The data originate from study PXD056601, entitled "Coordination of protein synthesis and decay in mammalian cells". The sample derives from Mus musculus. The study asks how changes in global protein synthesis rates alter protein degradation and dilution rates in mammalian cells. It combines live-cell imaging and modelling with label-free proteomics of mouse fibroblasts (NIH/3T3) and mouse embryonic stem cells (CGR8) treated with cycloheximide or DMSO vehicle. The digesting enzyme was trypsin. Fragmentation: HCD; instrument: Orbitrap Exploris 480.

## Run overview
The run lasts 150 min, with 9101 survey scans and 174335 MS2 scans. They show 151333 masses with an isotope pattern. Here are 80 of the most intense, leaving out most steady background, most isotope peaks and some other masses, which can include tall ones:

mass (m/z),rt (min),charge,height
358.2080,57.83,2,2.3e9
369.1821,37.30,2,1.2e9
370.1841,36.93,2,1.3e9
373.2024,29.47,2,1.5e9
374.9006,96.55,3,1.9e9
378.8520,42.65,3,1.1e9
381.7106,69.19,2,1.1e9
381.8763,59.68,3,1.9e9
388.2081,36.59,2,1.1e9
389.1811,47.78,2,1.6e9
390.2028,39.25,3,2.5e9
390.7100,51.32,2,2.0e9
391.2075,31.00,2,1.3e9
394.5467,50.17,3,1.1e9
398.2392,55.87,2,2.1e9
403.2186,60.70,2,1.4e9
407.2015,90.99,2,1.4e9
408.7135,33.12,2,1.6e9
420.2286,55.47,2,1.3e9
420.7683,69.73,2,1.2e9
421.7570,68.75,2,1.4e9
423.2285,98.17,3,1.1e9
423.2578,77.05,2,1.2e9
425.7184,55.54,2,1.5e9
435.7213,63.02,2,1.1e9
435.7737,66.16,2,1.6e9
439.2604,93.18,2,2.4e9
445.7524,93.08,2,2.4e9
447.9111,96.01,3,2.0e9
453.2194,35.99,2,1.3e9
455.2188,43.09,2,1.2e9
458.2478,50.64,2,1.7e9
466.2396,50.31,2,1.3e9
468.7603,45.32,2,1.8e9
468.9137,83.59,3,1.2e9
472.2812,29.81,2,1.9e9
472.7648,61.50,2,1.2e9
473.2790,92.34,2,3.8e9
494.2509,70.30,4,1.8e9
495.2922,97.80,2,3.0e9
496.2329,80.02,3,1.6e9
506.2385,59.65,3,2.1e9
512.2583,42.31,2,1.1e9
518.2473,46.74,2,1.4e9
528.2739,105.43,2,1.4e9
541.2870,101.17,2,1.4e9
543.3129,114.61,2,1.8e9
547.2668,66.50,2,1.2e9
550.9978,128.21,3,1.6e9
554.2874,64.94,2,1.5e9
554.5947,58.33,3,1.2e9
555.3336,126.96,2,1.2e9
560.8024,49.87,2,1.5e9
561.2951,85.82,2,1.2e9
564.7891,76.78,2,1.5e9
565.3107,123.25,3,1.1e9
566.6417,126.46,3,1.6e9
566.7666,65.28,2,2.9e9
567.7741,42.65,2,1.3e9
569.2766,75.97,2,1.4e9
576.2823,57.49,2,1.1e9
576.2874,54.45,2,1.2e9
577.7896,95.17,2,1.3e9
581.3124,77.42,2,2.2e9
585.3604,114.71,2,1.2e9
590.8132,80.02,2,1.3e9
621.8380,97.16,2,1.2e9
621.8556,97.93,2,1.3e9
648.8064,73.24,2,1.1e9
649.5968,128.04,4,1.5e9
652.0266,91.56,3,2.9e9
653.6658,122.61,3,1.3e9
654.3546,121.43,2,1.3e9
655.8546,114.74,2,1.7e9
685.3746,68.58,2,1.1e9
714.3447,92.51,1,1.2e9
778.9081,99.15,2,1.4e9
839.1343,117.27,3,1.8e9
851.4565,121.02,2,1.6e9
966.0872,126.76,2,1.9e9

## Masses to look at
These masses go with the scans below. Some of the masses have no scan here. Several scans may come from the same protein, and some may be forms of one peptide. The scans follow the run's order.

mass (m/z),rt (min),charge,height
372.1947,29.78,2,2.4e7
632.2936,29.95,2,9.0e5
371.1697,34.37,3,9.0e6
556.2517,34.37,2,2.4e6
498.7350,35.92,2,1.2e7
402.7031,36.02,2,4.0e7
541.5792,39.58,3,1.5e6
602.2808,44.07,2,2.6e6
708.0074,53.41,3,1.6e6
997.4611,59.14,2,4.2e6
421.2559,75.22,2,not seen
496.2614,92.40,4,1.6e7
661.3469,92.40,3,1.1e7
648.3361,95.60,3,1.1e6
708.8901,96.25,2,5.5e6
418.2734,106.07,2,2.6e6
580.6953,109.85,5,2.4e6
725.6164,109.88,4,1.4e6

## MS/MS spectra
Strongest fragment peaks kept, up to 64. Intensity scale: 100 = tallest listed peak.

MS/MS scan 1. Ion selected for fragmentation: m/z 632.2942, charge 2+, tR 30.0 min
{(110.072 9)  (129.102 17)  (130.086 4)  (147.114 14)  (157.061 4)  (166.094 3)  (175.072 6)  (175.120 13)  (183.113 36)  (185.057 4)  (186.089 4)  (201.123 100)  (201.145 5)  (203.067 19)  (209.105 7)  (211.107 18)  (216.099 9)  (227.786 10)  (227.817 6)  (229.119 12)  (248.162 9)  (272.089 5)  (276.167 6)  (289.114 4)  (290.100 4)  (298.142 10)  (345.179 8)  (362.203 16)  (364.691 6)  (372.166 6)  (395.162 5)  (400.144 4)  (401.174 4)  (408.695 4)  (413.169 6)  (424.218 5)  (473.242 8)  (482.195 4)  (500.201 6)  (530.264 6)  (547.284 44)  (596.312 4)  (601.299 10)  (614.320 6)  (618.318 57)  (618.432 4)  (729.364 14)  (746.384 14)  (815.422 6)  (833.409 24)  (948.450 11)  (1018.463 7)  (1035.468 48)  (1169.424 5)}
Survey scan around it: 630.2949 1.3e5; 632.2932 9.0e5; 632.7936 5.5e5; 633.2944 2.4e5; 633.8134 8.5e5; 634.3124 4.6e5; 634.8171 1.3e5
Annotation: 129.10 y1-H2O, 130.09 y1-NH3, 147.11 y1, 175.07 internal SD-CO, 185.06 internal SD-H2O, 186.09 internal GQ, 201.12 a2, 203.07 internal SD, 211.11 b2-H2O, 216.10 internal SQ, 229.12 b2, 248.16 y2, 272.09 internal SDS-H2O, 290.10 internal SDS, 298.14 b3-H2O, 345.18 y3-NH3, 362.20 y3, 364.69 y7-H2O++, 408.70 y8-NH3++, 413.17 b4-H2O, 473.24 y4-NH3, 500.20 b5-H2O, 530.26 y5-NH3, 547.28 y5, 601.30 y6-NH3, 618.32 y6, 729.36 y7-NH3, 746.38 y7, 833.41 y8, 948.45 y9, 1018.46 y10-NH3, 1035.47 y10
Proposed peptide: EVSDSQAGQNTK
Conf.: 0.99

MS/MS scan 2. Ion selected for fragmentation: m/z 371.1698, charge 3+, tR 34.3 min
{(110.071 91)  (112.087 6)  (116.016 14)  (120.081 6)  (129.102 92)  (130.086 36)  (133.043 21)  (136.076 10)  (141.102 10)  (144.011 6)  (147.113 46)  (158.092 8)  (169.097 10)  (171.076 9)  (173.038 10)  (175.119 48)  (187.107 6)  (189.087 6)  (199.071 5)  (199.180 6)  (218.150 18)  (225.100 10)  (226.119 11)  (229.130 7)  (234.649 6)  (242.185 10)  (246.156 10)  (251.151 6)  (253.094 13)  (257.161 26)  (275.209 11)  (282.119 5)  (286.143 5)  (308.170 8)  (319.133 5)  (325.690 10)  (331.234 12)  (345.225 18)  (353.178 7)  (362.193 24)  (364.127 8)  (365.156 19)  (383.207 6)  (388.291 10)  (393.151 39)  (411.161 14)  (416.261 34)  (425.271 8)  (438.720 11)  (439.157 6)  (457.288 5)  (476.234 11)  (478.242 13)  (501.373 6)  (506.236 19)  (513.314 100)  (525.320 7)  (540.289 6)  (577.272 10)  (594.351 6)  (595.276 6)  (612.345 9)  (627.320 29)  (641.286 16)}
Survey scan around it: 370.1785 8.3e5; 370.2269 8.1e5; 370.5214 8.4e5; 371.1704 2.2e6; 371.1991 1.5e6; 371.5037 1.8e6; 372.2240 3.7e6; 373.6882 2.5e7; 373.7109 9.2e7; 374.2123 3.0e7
Annotation: 110.07 imm H, 112.09 imm R-NH3, 133.04 a1, 158.09 y1-NH3, 175.12 y1, 229.13 y2-NH3, 246.16 y2, 257.16 y5++, 325.69 y6++, 345.23 y3, 383.21 y7++, 416.26 y4, 438.72 y8-H2O++, 439.16 internal GEDH, 476.23 y9++, 513.31 y5
Proposed peptide: C(cam)GEDHPAVAR
Conf.: 0.99

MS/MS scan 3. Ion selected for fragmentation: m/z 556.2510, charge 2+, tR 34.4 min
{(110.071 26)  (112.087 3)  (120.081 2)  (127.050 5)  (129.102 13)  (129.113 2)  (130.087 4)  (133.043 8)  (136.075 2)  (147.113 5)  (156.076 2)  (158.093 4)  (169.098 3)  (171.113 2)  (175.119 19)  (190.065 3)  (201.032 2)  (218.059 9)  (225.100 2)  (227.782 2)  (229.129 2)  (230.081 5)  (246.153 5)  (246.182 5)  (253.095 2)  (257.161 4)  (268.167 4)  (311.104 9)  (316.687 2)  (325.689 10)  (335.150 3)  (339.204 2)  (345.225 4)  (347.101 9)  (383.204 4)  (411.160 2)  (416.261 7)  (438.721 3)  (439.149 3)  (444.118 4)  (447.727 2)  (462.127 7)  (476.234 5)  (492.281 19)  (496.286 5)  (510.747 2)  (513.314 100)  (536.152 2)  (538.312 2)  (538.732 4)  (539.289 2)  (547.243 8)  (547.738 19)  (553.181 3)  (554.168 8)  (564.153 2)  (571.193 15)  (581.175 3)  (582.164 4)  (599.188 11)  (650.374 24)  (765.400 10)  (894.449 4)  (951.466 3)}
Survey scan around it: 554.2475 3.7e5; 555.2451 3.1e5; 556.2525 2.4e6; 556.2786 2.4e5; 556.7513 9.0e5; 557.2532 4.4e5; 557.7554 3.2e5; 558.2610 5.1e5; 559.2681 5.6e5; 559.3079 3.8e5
The same neutral mass as scan 2, at another charge and at about the same time. The peaks in common include that scan's y2, y3, y4, y5, y5++, y6++, y7++ and y9++.
Annotation: 110.07 imm H, 112.09 imm R-NH3, 129.11 imm R, 133.04 a1, 158.09 y1-NH3, 169.10 internal PA, 171.11 internal AV, 175.12 y1, 190.07 a2, 218.06 b2, 225.10 internal DH-CO, 229.13 y2-NH3, 246.15 y2, 253.10 internal DH, 257.16 y5++, 268.17 internal PAV, 325.69 y6++, 339.20 internal PAVA, 345.23 y3, 347.10 b3, 383.20 y7++, 416.26 y4, 438.72 y8-H2O++, 444.12 b4-H2O, 447.73 y8++, 462.13 b4, 476.23 y9++, 496.29 y5-NH3, 513.31 y5, 547.24 parent-H2O++, 547.74 parent-NH3++, 571.19 a5, 581.18 b5-H2O, 599.19 b5, 650.37 y6, 765.40 y7, 894.45 y8, 951.47 y9
Proposed peptide: C(cam)GEDHPAVAR
Conf.: 0.99

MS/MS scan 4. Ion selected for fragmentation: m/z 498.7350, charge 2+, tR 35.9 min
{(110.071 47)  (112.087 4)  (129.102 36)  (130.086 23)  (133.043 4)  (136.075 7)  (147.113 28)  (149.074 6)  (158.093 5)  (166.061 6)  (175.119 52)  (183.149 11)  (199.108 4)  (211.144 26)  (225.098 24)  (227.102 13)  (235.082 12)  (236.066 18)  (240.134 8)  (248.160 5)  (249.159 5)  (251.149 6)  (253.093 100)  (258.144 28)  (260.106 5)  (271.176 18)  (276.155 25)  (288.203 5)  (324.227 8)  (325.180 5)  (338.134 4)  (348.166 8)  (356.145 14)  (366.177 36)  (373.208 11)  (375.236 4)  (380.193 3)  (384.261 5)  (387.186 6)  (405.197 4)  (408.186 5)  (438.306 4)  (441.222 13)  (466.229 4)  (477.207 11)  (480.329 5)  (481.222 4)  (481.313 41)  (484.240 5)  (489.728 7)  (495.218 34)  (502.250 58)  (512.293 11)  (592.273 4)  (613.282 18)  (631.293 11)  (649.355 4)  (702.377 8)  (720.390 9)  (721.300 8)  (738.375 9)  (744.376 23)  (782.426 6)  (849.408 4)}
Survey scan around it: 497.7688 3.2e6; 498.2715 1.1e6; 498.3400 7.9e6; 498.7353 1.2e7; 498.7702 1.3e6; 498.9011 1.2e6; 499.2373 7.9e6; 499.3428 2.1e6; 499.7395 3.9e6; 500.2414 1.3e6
Annotation: 110.07 imm H, 129.10 y1-H2O, 130.09 y1-NH3, 147.11 y1, 199.11 internal EP-CO, 225.10 a2, 227.10 internal EP, 235.08 b2-H2O, 251.15 internal HL, 253.09 b2, 258.14 y2-H2O, 276.16 y2, 338.13 internal EPE-H2O, 348.17 b3-H2O, 356.15 internal EPE, 366.18 b3, 380.19 internal HLE, 387.19 y3-H2O, 405.20 y3, 441.22 y7++, 477.21 b4-H2O, 484.24 y4-H2O, 489.73 parent-H2O++, 495.22 b4, 502.25 y4, 592.27 b5, 613.28 y5-H2O, 631.29 y5, 744.38 y6
Proposed peptide: DHLEPEEK
Conf.: 0.99

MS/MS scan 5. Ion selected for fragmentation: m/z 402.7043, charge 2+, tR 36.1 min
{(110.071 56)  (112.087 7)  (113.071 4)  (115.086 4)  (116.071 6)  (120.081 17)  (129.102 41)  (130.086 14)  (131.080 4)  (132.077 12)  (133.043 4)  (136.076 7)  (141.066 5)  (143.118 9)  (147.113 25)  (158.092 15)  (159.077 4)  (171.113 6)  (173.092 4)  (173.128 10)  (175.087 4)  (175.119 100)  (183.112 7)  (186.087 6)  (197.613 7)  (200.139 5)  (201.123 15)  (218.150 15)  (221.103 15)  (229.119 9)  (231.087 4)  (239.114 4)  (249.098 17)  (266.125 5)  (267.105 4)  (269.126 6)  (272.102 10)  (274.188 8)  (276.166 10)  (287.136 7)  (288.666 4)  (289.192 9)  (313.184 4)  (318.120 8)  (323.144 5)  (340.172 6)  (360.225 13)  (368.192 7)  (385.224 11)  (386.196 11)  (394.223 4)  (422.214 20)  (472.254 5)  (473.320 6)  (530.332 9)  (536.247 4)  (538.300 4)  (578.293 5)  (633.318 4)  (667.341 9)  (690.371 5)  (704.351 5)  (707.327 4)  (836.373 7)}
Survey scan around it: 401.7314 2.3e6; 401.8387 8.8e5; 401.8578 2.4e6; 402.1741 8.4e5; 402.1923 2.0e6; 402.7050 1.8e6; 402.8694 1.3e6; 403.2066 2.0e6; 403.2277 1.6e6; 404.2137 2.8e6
Annotation: 129.10 y1-H2O, 130.09 y1-NH3, 133.04 imm C(cam), 147.11 y1, 200.14 y2-H2O, 201.12 y2-NH3, 218.15 y2, 289.19 y3, 360.23 y4, 530.33 y6, 690.37 y7
Proposed peptide: NC(cam)GIAAAK
Conf.: 0.99

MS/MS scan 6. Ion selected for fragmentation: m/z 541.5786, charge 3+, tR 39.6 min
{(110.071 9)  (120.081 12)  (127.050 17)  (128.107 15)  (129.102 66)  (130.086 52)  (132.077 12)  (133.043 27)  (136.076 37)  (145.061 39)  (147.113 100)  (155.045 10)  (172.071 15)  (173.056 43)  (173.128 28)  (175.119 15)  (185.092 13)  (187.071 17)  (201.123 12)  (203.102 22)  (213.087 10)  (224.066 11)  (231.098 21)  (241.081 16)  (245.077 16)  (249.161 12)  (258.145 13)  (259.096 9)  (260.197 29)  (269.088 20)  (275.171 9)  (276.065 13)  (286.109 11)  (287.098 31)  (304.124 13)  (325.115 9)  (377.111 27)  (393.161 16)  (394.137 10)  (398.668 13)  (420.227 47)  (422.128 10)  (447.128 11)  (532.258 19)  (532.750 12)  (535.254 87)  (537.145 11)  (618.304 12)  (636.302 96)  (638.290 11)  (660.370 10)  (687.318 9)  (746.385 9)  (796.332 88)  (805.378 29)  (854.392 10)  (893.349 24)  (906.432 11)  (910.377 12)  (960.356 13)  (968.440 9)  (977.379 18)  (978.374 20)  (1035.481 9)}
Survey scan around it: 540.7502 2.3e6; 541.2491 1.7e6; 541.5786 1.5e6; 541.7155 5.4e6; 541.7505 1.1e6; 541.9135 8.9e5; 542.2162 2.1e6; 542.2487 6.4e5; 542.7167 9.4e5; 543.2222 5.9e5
Annotation: 129.10 y1-H2O, 130.09 y1-NH3, 147.11 y1, 173.13 a2, 201.12 b2, 258.15 y2-NH3, 275.17 y2, 660.37 y5, 906.43 y7, 1035.48 y8
Proposed peptide: VTEEEEDMKQEQK
Conf.: 0.99
Probable co-eluting peptide: DGNC(cam)TDC(cam)IK/2 at m/z 541.72, with 173.06 b2, 260.20 y2, 287.10 b3, 420.23 y3, 447.13 b4, 535.25 y4, 636.30 y5, 796.33 y6, 910.38 y7

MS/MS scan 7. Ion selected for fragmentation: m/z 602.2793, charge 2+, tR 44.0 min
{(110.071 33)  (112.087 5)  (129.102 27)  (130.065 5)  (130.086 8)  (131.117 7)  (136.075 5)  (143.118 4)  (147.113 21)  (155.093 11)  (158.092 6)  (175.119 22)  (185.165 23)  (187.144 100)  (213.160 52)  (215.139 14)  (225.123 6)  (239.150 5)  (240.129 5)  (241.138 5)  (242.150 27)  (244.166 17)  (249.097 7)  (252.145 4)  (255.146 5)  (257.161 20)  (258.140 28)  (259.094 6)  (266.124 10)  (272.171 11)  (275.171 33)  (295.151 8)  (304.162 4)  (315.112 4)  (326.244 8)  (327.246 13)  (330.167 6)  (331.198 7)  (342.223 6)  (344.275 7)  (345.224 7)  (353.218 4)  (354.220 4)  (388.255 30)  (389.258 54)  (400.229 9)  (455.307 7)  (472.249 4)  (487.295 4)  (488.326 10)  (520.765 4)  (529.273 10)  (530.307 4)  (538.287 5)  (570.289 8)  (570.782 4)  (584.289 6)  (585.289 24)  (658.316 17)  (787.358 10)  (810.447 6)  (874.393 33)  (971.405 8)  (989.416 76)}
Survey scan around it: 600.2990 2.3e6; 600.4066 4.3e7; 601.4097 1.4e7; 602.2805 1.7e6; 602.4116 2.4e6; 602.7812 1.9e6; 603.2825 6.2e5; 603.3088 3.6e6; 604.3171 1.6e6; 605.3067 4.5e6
Annotation: 112.09 imm R-NH3, 158.09 y1-NH3, 175.12 y1, 187.14 a2, 215.14 b2, 255.15 y2-NH3, 272.17 y2, 330.17 b3, 400.23 y3, 529.27 y4, 658.32 y5, 787.36 y6, 874.39 y7, 971.41 y8-H2O, 989.42 y8
Proposed peptide: TLDSEEEQPR
Conf.: 0.99

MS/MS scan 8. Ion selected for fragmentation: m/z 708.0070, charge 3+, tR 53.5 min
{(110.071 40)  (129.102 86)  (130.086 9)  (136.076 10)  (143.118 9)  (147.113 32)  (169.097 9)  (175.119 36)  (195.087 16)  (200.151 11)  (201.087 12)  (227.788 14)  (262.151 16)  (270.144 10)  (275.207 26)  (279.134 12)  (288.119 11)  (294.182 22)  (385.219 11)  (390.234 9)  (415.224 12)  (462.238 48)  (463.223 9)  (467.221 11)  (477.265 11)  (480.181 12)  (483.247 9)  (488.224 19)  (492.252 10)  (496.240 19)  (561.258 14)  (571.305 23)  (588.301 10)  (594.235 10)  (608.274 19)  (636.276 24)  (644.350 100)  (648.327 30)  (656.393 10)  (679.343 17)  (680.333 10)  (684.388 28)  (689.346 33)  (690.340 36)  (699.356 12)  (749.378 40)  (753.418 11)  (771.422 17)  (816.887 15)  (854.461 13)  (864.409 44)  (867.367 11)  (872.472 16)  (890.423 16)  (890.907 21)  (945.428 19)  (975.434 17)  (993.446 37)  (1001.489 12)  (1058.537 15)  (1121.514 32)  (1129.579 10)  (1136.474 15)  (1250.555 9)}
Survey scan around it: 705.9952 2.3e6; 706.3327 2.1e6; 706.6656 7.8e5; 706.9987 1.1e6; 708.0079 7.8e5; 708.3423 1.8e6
Annotation: 129.10 y1-H2O, 130.09 y1-NH3, 147.11 y1, 275.21 y2, 288.12 internal TEG, 390.23 y3, 477.27 y4, 483.25 b4-NH3, 488.22 y9-H2O++, 492.25 b9-H2O++, 561.26 y11++, 571.31 b5, 648.33 y6, 656.39 a6, 684.39 b6, 749.38 y7, 753.42 b7-H2O, 771.42 b7, 854.46 b8-H2O, 864.41 y8, 872.47 b8, 975.43 y9-H2O, 993.45 y9, 1058.54 b10, 1121.51 y11, 1129.58 b11, 1250.56 y12
Proposed peptide: KLEEALSTEGAEDTGNSDKK
Conf.: 0.99

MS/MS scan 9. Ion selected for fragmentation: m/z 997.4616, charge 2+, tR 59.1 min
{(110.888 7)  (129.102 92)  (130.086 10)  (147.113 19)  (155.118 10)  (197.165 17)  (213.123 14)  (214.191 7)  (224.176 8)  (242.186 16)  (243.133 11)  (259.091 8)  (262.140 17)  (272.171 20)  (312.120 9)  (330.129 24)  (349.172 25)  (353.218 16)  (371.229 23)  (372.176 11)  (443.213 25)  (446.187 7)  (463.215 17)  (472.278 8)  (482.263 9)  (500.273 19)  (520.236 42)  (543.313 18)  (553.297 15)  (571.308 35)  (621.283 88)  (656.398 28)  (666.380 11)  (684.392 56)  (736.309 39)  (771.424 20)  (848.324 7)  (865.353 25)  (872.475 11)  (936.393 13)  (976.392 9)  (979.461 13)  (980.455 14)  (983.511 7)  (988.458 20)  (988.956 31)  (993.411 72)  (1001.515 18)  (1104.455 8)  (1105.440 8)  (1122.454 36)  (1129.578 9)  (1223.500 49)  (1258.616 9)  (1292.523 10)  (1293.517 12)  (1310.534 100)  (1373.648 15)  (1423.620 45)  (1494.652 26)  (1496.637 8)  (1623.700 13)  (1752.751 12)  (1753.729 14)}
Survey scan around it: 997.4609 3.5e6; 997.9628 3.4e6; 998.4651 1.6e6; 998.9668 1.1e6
Compared with scan 8, this peptide measures about 128.09 Da lighter. The peaks in common include scan 8's b5, b6, b7, b8, b11 and y1. Shifted by that mass: that scan's y3 to 262.14 (y2 here), y4 to 349.17 (y3 here), y6 to 520.24 (y5 here), y7 to 621.28 (y6 here), y8 to 736.31 (y7 here).
Annotation: 129.10 y1-H2O, 130.09 y1-NH3, 147.11 y1, 214.19 a2, 224.18 b2-H2O, 242.19 b2, 243.13 internal LE, 259.09 internal EE, 262.14 y2, 312.12 internal EEA-H2O, 330.13 internal EEA, 349.17 y3, 353.22 b3-H2O, 371.23 b3, 372.18 internal LEE, 443.21 internal LEEA, 446.19 y4-NH3, 463.22 y4, 472.28 a4, 482.26 b4-H2O, 500.27 b4, 520.24 y5, 543.31 a5, 553.30 b5-H2O, 571.31 b5, 621.28 y6, 656.40 a6, 666.38 b6-H2O, 684.39 b6, 736.31 y7, 771.42 b7, 848.32 y8-NH3, 865.35 y8, 872.48 b8, 936.39 y9, 976.39 y10-NH3, 983.51 b9-H2O, 988.46 parent-H2O++, 988.96 parent-NH3++, 993.41 y10, 1001.52 b9, 1122.45 y11, 1129.58 b11, 1223.50 y12, 1258.62 b12, 1292.52 y13-H2O, 1293.52 y13-NH3, 1310.53 y13, 1373.65 b13, 1423.62 y14, 1494.65 y15, 1623.70 y16, 1752.75 y17
Proposed peptide: KLEEALSTEGAEDTGNSDK
Conf.: 0.99

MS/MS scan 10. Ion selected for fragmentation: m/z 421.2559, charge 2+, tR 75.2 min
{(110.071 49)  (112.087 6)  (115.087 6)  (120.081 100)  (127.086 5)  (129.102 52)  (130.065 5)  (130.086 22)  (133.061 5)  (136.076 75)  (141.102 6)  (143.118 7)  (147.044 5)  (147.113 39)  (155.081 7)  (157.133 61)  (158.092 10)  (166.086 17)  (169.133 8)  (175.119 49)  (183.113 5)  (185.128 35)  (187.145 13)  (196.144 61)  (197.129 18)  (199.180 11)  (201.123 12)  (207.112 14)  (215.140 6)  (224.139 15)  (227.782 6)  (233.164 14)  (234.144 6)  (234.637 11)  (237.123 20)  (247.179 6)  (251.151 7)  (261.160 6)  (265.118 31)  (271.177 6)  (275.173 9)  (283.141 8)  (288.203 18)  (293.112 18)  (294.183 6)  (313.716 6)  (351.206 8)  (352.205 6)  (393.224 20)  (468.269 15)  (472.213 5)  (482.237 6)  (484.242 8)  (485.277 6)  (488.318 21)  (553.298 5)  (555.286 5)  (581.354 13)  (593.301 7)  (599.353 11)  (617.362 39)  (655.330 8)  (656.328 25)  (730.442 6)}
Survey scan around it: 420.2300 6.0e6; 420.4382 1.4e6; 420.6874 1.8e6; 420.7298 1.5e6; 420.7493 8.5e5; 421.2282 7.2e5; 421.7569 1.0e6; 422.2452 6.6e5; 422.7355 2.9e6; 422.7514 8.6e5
Annotation: 110.07 imm H, 112.09 imm R-NH3, 120.08 imm F, 158.09 y1-NH3, 175.12 y1, 233.16 a2, 234.64 y4++, 261.16 b2, 468.27 y4, 581.35 y5
Proposed peptide: FLIHVGR
Conf.: 0.75

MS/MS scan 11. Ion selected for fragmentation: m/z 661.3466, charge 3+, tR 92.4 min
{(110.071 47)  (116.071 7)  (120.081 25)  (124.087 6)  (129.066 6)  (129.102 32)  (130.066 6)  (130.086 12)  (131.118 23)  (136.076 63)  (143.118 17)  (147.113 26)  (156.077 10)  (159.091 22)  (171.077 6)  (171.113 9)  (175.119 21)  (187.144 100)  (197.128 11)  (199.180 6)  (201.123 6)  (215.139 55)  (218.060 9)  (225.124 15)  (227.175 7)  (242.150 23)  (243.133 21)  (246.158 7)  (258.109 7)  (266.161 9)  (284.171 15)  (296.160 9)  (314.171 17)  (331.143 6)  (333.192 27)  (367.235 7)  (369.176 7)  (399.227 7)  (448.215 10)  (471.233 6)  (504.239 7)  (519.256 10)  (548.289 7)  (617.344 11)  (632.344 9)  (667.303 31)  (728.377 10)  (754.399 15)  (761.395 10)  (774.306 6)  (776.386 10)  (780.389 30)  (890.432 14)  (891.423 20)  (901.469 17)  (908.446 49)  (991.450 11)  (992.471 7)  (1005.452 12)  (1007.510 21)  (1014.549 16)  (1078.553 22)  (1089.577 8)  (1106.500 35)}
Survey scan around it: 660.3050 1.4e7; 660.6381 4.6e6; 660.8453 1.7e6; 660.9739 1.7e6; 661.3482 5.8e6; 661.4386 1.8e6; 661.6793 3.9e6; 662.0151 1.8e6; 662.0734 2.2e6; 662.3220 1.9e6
Annotation: 110.07 imm H, 120.08 imm F, 129.10 y1-H2O, 130.09 y1-NH3, 147.11 y1, 225.12 b2-NH3, 242.15 b2, 266.16 y2-H2O, 284.17 y2, 471.23 internal HSFV, 617.34 y5, 728.38 y13++, 754.40 y6, 901.47 y7, 1014.55 y8
Proposed peptide: IQEGVGNGNVLFHSFVHK
Conf.: 0.90
Probable co-eluting peptide: ELAVQIYEEAR/2 at m/z 660.84, with 175.12 y1, 243.13 b2, 246.16 y2, 314.17 b3, 504.24 y4, 667.30 y5, 780.39 y6, 908.45 y7, 1007.51 y8, 1078.55 y9

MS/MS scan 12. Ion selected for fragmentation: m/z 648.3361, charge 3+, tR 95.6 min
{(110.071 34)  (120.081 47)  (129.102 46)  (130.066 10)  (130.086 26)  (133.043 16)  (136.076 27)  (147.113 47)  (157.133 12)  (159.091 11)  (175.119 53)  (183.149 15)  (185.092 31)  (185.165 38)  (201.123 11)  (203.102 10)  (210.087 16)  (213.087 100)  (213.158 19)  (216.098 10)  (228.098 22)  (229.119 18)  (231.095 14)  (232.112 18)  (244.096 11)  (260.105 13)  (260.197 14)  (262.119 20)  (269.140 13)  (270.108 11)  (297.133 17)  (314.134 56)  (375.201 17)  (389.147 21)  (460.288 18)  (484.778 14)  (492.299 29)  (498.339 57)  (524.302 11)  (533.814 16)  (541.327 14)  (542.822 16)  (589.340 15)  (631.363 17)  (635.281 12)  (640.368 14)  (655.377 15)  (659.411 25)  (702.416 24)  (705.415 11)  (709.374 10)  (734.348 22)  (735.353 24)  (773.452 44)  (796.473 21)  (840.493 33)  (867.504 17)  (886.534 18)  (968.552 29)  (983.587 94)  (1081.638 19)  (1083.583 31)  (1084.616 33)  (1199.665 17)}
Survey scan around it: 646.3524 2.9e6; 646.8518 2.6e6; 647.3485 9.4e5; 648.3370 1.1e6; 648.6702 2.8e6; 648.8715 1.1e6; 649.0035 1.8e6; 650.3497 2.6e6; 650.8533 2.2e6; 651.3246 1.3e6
Annotation: 110.07 imm H, 129.10 y1-H2O, 130.09 y1-NH3, 133.04 imm C(cam), 147.11 y1, 228.10 b3-H2O, 260.20 y2, 484.78 y10++, 541.33 y11++, 655.38 y13++, 659.41 y7, 796.47 y8, 867.50 y9, 968.55 y10, 1081.64 y11
Proposed peptide: GSTEC(cam)VEVLTAHGASALIK
Conf.: 0.90

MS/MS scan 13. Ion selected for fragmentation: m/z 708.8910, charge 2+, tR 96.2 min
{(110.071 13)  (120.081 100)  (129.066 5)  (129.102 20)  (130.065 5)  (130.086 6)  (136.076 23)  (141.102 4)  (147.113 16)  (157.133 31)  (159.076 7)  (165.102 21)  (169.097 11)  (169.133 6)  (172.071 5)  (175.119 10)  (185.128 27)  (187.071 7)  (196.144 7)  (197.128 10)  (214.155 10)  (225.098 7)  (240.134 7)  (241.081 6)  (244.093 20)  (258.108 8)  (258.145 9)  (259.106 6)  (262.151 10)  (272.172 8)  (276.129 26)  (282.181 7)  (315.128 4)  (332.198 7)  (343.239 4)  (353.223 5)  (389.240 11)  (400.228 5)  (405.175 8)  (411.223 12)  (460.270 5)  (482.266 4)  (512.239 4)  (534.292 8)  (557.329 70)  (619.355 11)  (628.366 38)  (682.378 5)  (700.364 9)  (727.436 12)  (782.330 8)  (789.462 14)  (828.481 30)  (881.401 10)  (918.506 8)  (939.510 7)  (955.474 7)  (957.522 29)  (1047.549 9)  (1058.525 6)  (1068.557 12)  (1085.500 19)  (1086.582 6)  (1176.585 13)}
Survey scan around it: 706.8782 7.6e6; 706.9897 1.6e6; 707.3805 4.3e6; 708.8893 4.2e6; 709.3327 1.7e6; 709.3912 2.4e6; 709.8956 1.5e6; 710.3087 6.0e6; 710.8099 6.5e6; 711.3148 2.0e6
Annotation: 120.08 imm F, 129.10 y1-H2O, 130.09 y1-NH3, 141.10 internal AP-CO, 147.11 y1, 157.13 a2, 169.10 internal AP, 185.13 b2, 240.13 internal APA, 258.11 internal QE, 258.15 y2-H2O, 282.18 internal PAI, 332.20 b3, 389.24 y3, 405.18 internal FQE, 411.22 internal PAIE, 534.29 y10-H2O++, 557.33 y5, 628.37 y6, 727.44 y7, 828.48 y8, 1068.56 y10-NH3
Proposed peptide: ALFQETVAPAIEK
Conf.: 0.99
Probable co-eluting peptide: AGDAFGDTSFLTSK/2 at m/z 708.83, with 129.07 b2, 244.09 b3, 315.13 b4, 682.38 y6, 955.47 y9

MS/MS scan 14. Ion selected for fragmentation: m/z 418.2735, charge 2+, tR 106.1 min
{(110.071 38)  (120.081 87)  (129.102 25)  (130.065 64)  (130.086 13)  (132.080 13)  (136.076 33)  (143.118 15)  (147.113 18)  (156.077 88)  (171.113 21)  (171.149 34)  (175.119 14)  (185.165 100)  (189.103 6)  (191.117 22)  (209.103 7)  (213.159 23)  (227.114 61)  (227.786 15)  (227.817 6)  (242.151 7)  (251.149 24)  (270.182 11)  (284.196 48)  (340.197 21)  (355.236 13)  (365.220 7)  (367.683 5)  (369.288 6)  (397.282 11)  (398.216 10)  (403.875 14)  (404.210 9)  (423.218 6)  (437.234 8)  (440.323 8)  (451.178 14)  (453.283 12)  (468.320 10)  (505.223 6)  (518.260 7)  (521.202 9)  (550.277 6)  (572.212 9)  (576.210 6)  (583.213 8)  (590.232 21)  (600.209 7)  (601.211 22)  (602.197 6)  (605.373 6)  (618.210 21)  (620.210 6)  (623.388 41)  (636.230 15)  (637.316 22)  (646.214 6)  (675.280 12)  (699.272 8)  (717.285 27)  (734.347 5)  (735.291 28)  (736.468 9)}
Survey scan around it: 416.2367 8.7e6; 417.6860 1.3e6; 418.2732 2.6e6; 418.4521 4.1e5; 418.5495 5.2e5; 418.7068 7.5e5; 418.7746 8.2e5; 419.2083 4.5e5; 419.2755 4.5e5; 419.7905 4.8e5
Annotation: 110.07 imm H, 156.08 y1, 185.17 a2, 209.10 y2-H2O, 213.16 b2, 227.11 y2, 270.18 b3, 284.20 internal LGL, 340.20 y3, 397.28 internal LGLL, 453.28 y4, 623.39 y6, 736.47 y7
Proposed peptide: VLGLLLAH
Conf.: 0.99

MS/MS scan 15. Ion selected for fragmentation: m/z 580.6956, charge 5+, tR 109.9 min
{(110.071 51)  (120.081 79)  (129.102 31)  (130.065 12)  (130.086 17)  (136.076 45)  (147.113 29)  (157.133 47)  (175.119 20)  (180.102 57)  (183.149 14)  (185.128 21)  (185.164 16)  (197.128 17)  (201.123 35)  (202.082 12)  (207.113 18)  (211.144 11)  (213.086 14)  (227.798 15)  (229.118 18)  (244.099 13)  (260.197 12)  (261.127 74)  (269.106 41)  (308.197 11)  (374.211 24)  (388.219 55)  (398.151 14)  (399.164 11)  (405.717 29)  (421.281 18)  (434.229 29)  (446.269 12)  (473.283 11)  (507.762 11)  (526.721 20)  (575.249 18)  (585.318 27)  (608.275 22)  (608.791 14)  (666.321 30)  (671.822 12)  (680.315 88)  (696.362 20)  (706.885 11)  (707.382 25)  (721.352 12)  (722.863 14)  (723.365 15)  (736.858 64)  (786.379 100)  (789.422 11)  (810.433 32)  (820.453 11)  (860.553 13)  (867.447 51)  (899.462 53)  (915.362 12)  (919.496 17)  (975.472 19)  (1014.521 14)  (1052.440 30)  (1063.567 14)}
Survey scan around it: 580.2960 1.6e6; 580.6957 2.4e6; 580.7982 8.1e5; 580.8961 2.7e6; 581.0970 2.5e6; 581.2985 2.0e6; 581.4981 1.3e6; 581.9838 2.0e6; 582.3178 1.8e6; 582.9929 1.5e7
Annotation: 110.07 imm H, 120.08 imm F, 129.10 y1-H2O, 130.09 y1-NH3, 147.11 y1, 183.15 internal PL-CO, 202.08 internal NS, 211.14 internal PL, 260.20 y2, 269.11 b2, 308.20 internal PPL, 398.15 b3, 405.72 y7++, 421.28 internal PPLL, 434.23 y8++, 507.76 y9++, 526.72 b8++, 575.25 b9++, 585.32 y5, 680.32 b11++, 736.86 b12++, 810.43 y7, 867.45 y8, 1014.52 y9, 1052.44 b8
Proposed peptide: MHEQQFNHPPLLVLNSFGPQGMHIK
Conf.: 0.99
Probable co-eluting peptide: IM(ox)LPWDPSGK/2 at m/z 580.29, with 261.13 b2, 374.21 b3, 388.22 y4, 786.38 y7, 899.46 y8

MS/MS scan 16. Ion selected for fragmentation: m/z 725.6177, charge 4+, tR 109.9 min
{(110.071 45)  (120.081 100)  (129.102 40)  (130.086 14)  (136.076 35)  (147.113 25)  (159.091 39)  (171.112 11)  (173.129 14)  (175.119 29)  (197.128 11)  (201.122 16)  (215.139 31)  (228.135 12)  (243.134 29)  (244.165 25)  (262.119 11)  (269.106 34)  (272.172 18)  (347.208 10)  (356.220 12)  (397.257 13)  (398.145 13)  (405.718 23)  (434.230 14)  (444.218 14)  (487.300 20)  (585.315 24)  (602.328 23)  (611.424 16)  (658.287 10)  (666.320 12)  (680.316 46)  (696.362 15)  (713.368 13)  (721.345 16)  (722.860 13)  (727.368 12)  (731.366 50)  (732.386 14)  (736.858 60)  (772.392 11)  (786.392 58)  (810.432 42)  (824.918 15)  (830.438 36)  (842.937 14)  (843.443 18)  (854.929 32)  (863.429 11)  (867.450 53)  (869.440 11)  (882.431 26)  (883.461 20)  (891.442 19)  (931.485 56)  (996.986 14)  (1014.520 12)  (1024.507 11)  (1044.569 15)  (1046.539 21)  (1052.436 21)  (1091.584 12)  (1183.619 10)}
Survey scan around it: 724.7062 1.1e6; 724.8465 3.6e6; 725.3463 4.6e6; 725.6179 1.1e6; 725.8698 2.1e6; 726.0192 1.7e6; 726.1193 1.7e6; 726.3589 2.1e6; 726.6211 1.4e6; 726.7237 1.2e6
Same neutral mass as scan 15, in a different charge state and at about the same time. The peaks in common include scan 15's b12++, y1, y5, y7, y7++, y8, y8++ and y9.
Annotation: 110.07 imm H, 120.08 imm F, 129.10 y1-H2O, 130.09 y1-NH3, 147.11 y1, 228.14 internal LN, 262.12 internal FN, 269.11 b2, 397.26 y3, 398.15 b3, 405.72 y7++, 434.23 y8++, 585.32 y5, 680.32 b11++, 713.37 y6, 736.86 b12++, 772.39 b20+++, 786.39 b13++, 810.43 y7, 842.94 b14++, 843.44 b14++ 13C, 867.45 y8, 891.44 b15-NH3++, 1014.52 y9, 1052.44 b8
Proposed peptide: MHEQQFNHPPLLVLNSFGPQGMHIK
Conf.: 0.99
Probable co-eluting peptide: WNTDNTLGTEITVEDQLAR/3 at m/z 726.02, with 175.12 y1, 487.30 y4, 602.33 y5, 731.37 y6, 830.44 y7, 931.49 y8, 1044.57 y9

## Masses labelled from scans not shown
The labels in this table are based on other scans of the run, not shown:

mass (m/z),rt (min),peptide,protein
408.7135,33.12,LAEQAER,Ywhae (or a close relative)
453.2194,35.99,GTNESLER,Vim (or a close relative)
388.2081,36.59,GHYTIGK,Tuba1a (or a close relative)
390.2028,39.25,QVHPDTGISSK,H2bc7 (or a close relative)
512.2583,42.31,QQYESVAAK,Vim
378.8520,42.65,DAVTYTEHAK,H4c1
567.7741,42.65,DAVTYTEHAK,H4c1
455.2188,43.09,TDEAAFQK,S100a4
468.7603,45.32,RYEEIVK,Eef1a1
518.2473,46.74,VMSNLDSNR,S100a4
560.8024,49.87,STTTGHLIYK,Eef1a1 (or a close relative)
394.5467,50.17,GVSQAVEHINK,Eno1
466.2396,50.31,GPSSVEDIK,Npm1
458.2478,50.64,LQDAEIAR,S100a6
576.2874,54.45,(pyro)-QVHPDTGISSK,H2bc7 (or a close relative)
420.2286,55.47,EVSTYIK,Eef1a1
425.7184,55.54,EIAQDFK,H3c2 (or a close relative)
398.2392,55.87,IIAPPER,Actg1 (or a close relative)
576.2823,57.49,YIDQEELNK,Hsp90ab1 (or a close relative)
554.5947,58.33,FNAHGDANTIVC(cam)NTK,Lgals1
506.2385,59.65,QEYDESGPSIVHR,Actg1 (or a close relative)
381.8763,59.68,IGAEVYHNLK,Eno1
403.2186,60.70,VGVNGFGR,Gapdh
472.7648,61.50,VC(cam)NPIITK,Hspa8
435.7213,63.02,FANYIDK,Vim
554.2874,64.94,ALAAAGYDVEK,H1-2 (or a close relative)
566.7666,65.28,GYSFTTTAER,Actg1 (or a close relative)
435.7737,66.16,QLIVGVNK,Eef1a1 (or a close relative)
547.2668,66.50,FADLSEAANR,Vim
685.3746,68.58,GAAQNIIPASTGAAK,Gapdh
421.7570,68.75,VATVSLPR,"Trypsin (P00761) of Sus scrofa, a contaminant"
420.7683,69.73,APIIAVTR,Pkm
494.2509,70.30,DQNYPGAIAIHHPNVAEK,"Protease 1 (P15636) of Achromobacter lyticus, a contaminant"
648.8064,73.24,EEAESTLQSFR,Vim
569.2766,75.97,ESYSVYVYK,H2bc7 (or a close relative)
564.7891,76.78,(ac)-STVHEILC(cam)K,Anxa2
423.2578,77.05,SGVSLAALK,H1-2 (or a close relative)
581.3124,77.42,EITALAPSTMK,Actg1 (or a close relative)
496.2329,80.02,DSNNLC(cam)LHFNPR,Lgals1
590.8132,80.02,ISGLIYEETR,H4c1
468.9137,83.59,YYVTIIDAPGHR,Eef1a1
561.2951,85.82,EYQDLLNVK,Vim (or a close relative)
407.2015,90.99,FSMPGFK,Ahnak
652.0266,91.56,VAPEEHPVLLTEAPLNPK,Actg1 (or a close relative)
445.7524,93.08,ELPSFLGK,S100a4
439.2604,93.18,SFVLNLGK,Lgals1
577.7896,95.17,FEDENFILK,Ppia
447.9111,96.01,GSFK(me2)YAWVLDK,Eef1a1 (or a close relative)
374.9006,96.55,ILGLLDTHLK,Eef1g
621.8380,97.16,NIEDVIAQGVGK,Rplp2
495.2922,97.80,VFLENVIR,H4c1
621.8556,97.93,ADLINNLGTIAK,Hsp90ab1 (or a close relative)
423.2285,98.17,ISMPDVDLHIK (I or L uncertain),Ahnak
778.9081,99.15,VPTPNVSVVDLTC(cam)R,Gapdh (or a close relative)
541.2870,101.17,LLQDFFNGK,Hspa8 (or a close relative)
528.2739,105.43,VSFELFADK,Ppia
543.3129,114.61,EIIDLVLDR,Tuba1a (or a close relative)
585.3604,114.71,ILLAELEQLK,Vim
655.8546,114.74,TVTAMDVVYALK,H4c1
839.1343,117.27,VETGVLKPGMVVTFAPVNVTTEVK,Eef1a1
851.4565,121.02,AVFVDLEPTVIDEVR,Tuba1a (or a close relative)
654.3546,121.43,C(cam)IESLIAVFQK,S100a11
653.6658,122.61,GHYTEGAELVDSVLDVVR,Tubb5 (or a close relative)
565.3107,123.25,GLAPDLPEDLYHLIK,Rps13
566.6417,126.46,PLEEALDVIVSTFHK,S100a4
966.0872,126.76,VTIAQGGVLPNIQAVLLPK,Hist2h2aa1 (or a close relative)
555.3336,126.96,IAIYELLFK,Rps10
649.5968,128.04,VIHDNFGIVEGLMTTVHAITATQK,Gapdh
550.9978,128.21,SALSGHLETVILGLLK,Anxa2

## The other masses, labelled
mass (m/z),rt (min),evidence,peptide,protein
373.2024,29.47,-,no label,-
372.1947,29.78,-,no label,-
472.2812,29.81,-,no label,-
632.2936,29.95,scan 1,EVSDSQAGQNTK,Hirip3
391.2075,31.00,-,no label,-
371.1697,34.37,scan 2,C(cam)GEDHPAVAR,Hirip3
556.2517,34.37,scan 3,C(cam)GEDHPAVAR,Hirip3
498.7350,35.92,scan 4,DHLEPEEK,Hirip3
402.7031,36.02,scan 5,NC(cam)GIAAAK,Ankrd52
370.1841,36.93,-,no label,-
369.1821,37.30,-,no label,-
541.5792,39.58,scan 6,VTEEEEDMKQEQK,Hirip3
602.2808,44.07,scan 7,TLDSEEEQPR,Hirip3
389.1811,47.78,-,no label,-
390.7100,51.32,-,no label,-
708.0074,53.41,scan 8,KLEEALSTEGAEDTGNSDKK,Ppm1g
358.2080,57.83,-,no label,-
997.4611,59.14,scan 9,KLEEALSTEGAEDTGNSDK,Ppm1g
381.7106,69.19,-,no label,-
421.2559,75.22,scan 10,FLIHVGR (uncertain),"Hirip3, if the peptide is right"
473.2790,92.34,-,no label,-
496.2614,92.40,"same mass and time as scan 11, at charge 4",IQEGVGNGNVLFHSFVHK,Ppan
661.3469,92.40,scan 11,IQEGVGNGNVLFHSFVHK,Ppan
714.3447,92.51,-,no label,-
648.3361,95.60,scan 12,GSTEC(cam)VEVLTAHGASALIK,Ankrd52
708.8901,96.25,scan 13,ALFQETVAPAIEK,Mrpl41
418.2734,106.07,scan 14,VLGLLLAH,Ankrd52
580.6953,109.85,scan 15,MHEQQFNHPPLLVLNSFGPQGMHIK,Ppan
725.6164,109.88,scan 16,MHEQQFNHPPLLVLNSFGPQGMHIK,Ppan

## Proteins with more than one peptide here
- Scans 1, 2, 3, 4, 6 and 7: 5 peptides of HIRA-interacting protein 3 (Hirip3, Q8BLH7). These scans cover residues 40-47, 166-178, 394-405, 464-473 and 572-581 of its 601 residues. Scan 10 may belong here too.
- Scans 5, 12 and 14: 3 peptides of Serine/threonine-protein phosphatase 6 regulatory ankyrin repeat subunit C (Ankrd52, Q8BTI7). These scans cover residues 89-96, 629-647 and 1037-1044 of its 1076 residues.
- Scans 8 and 9: 2 peptides of Protein phosphatase 1G (Ppm1g, Q61074). These scans cover residues 518-537 of its 542 residues.
- Scans 11, 15 and 16: 2 peptides of Suppressor of SWI4 1 homolog (Ppan, Q91YU8). These scans cover residues 130-154 and 286-303 of its 470 residues.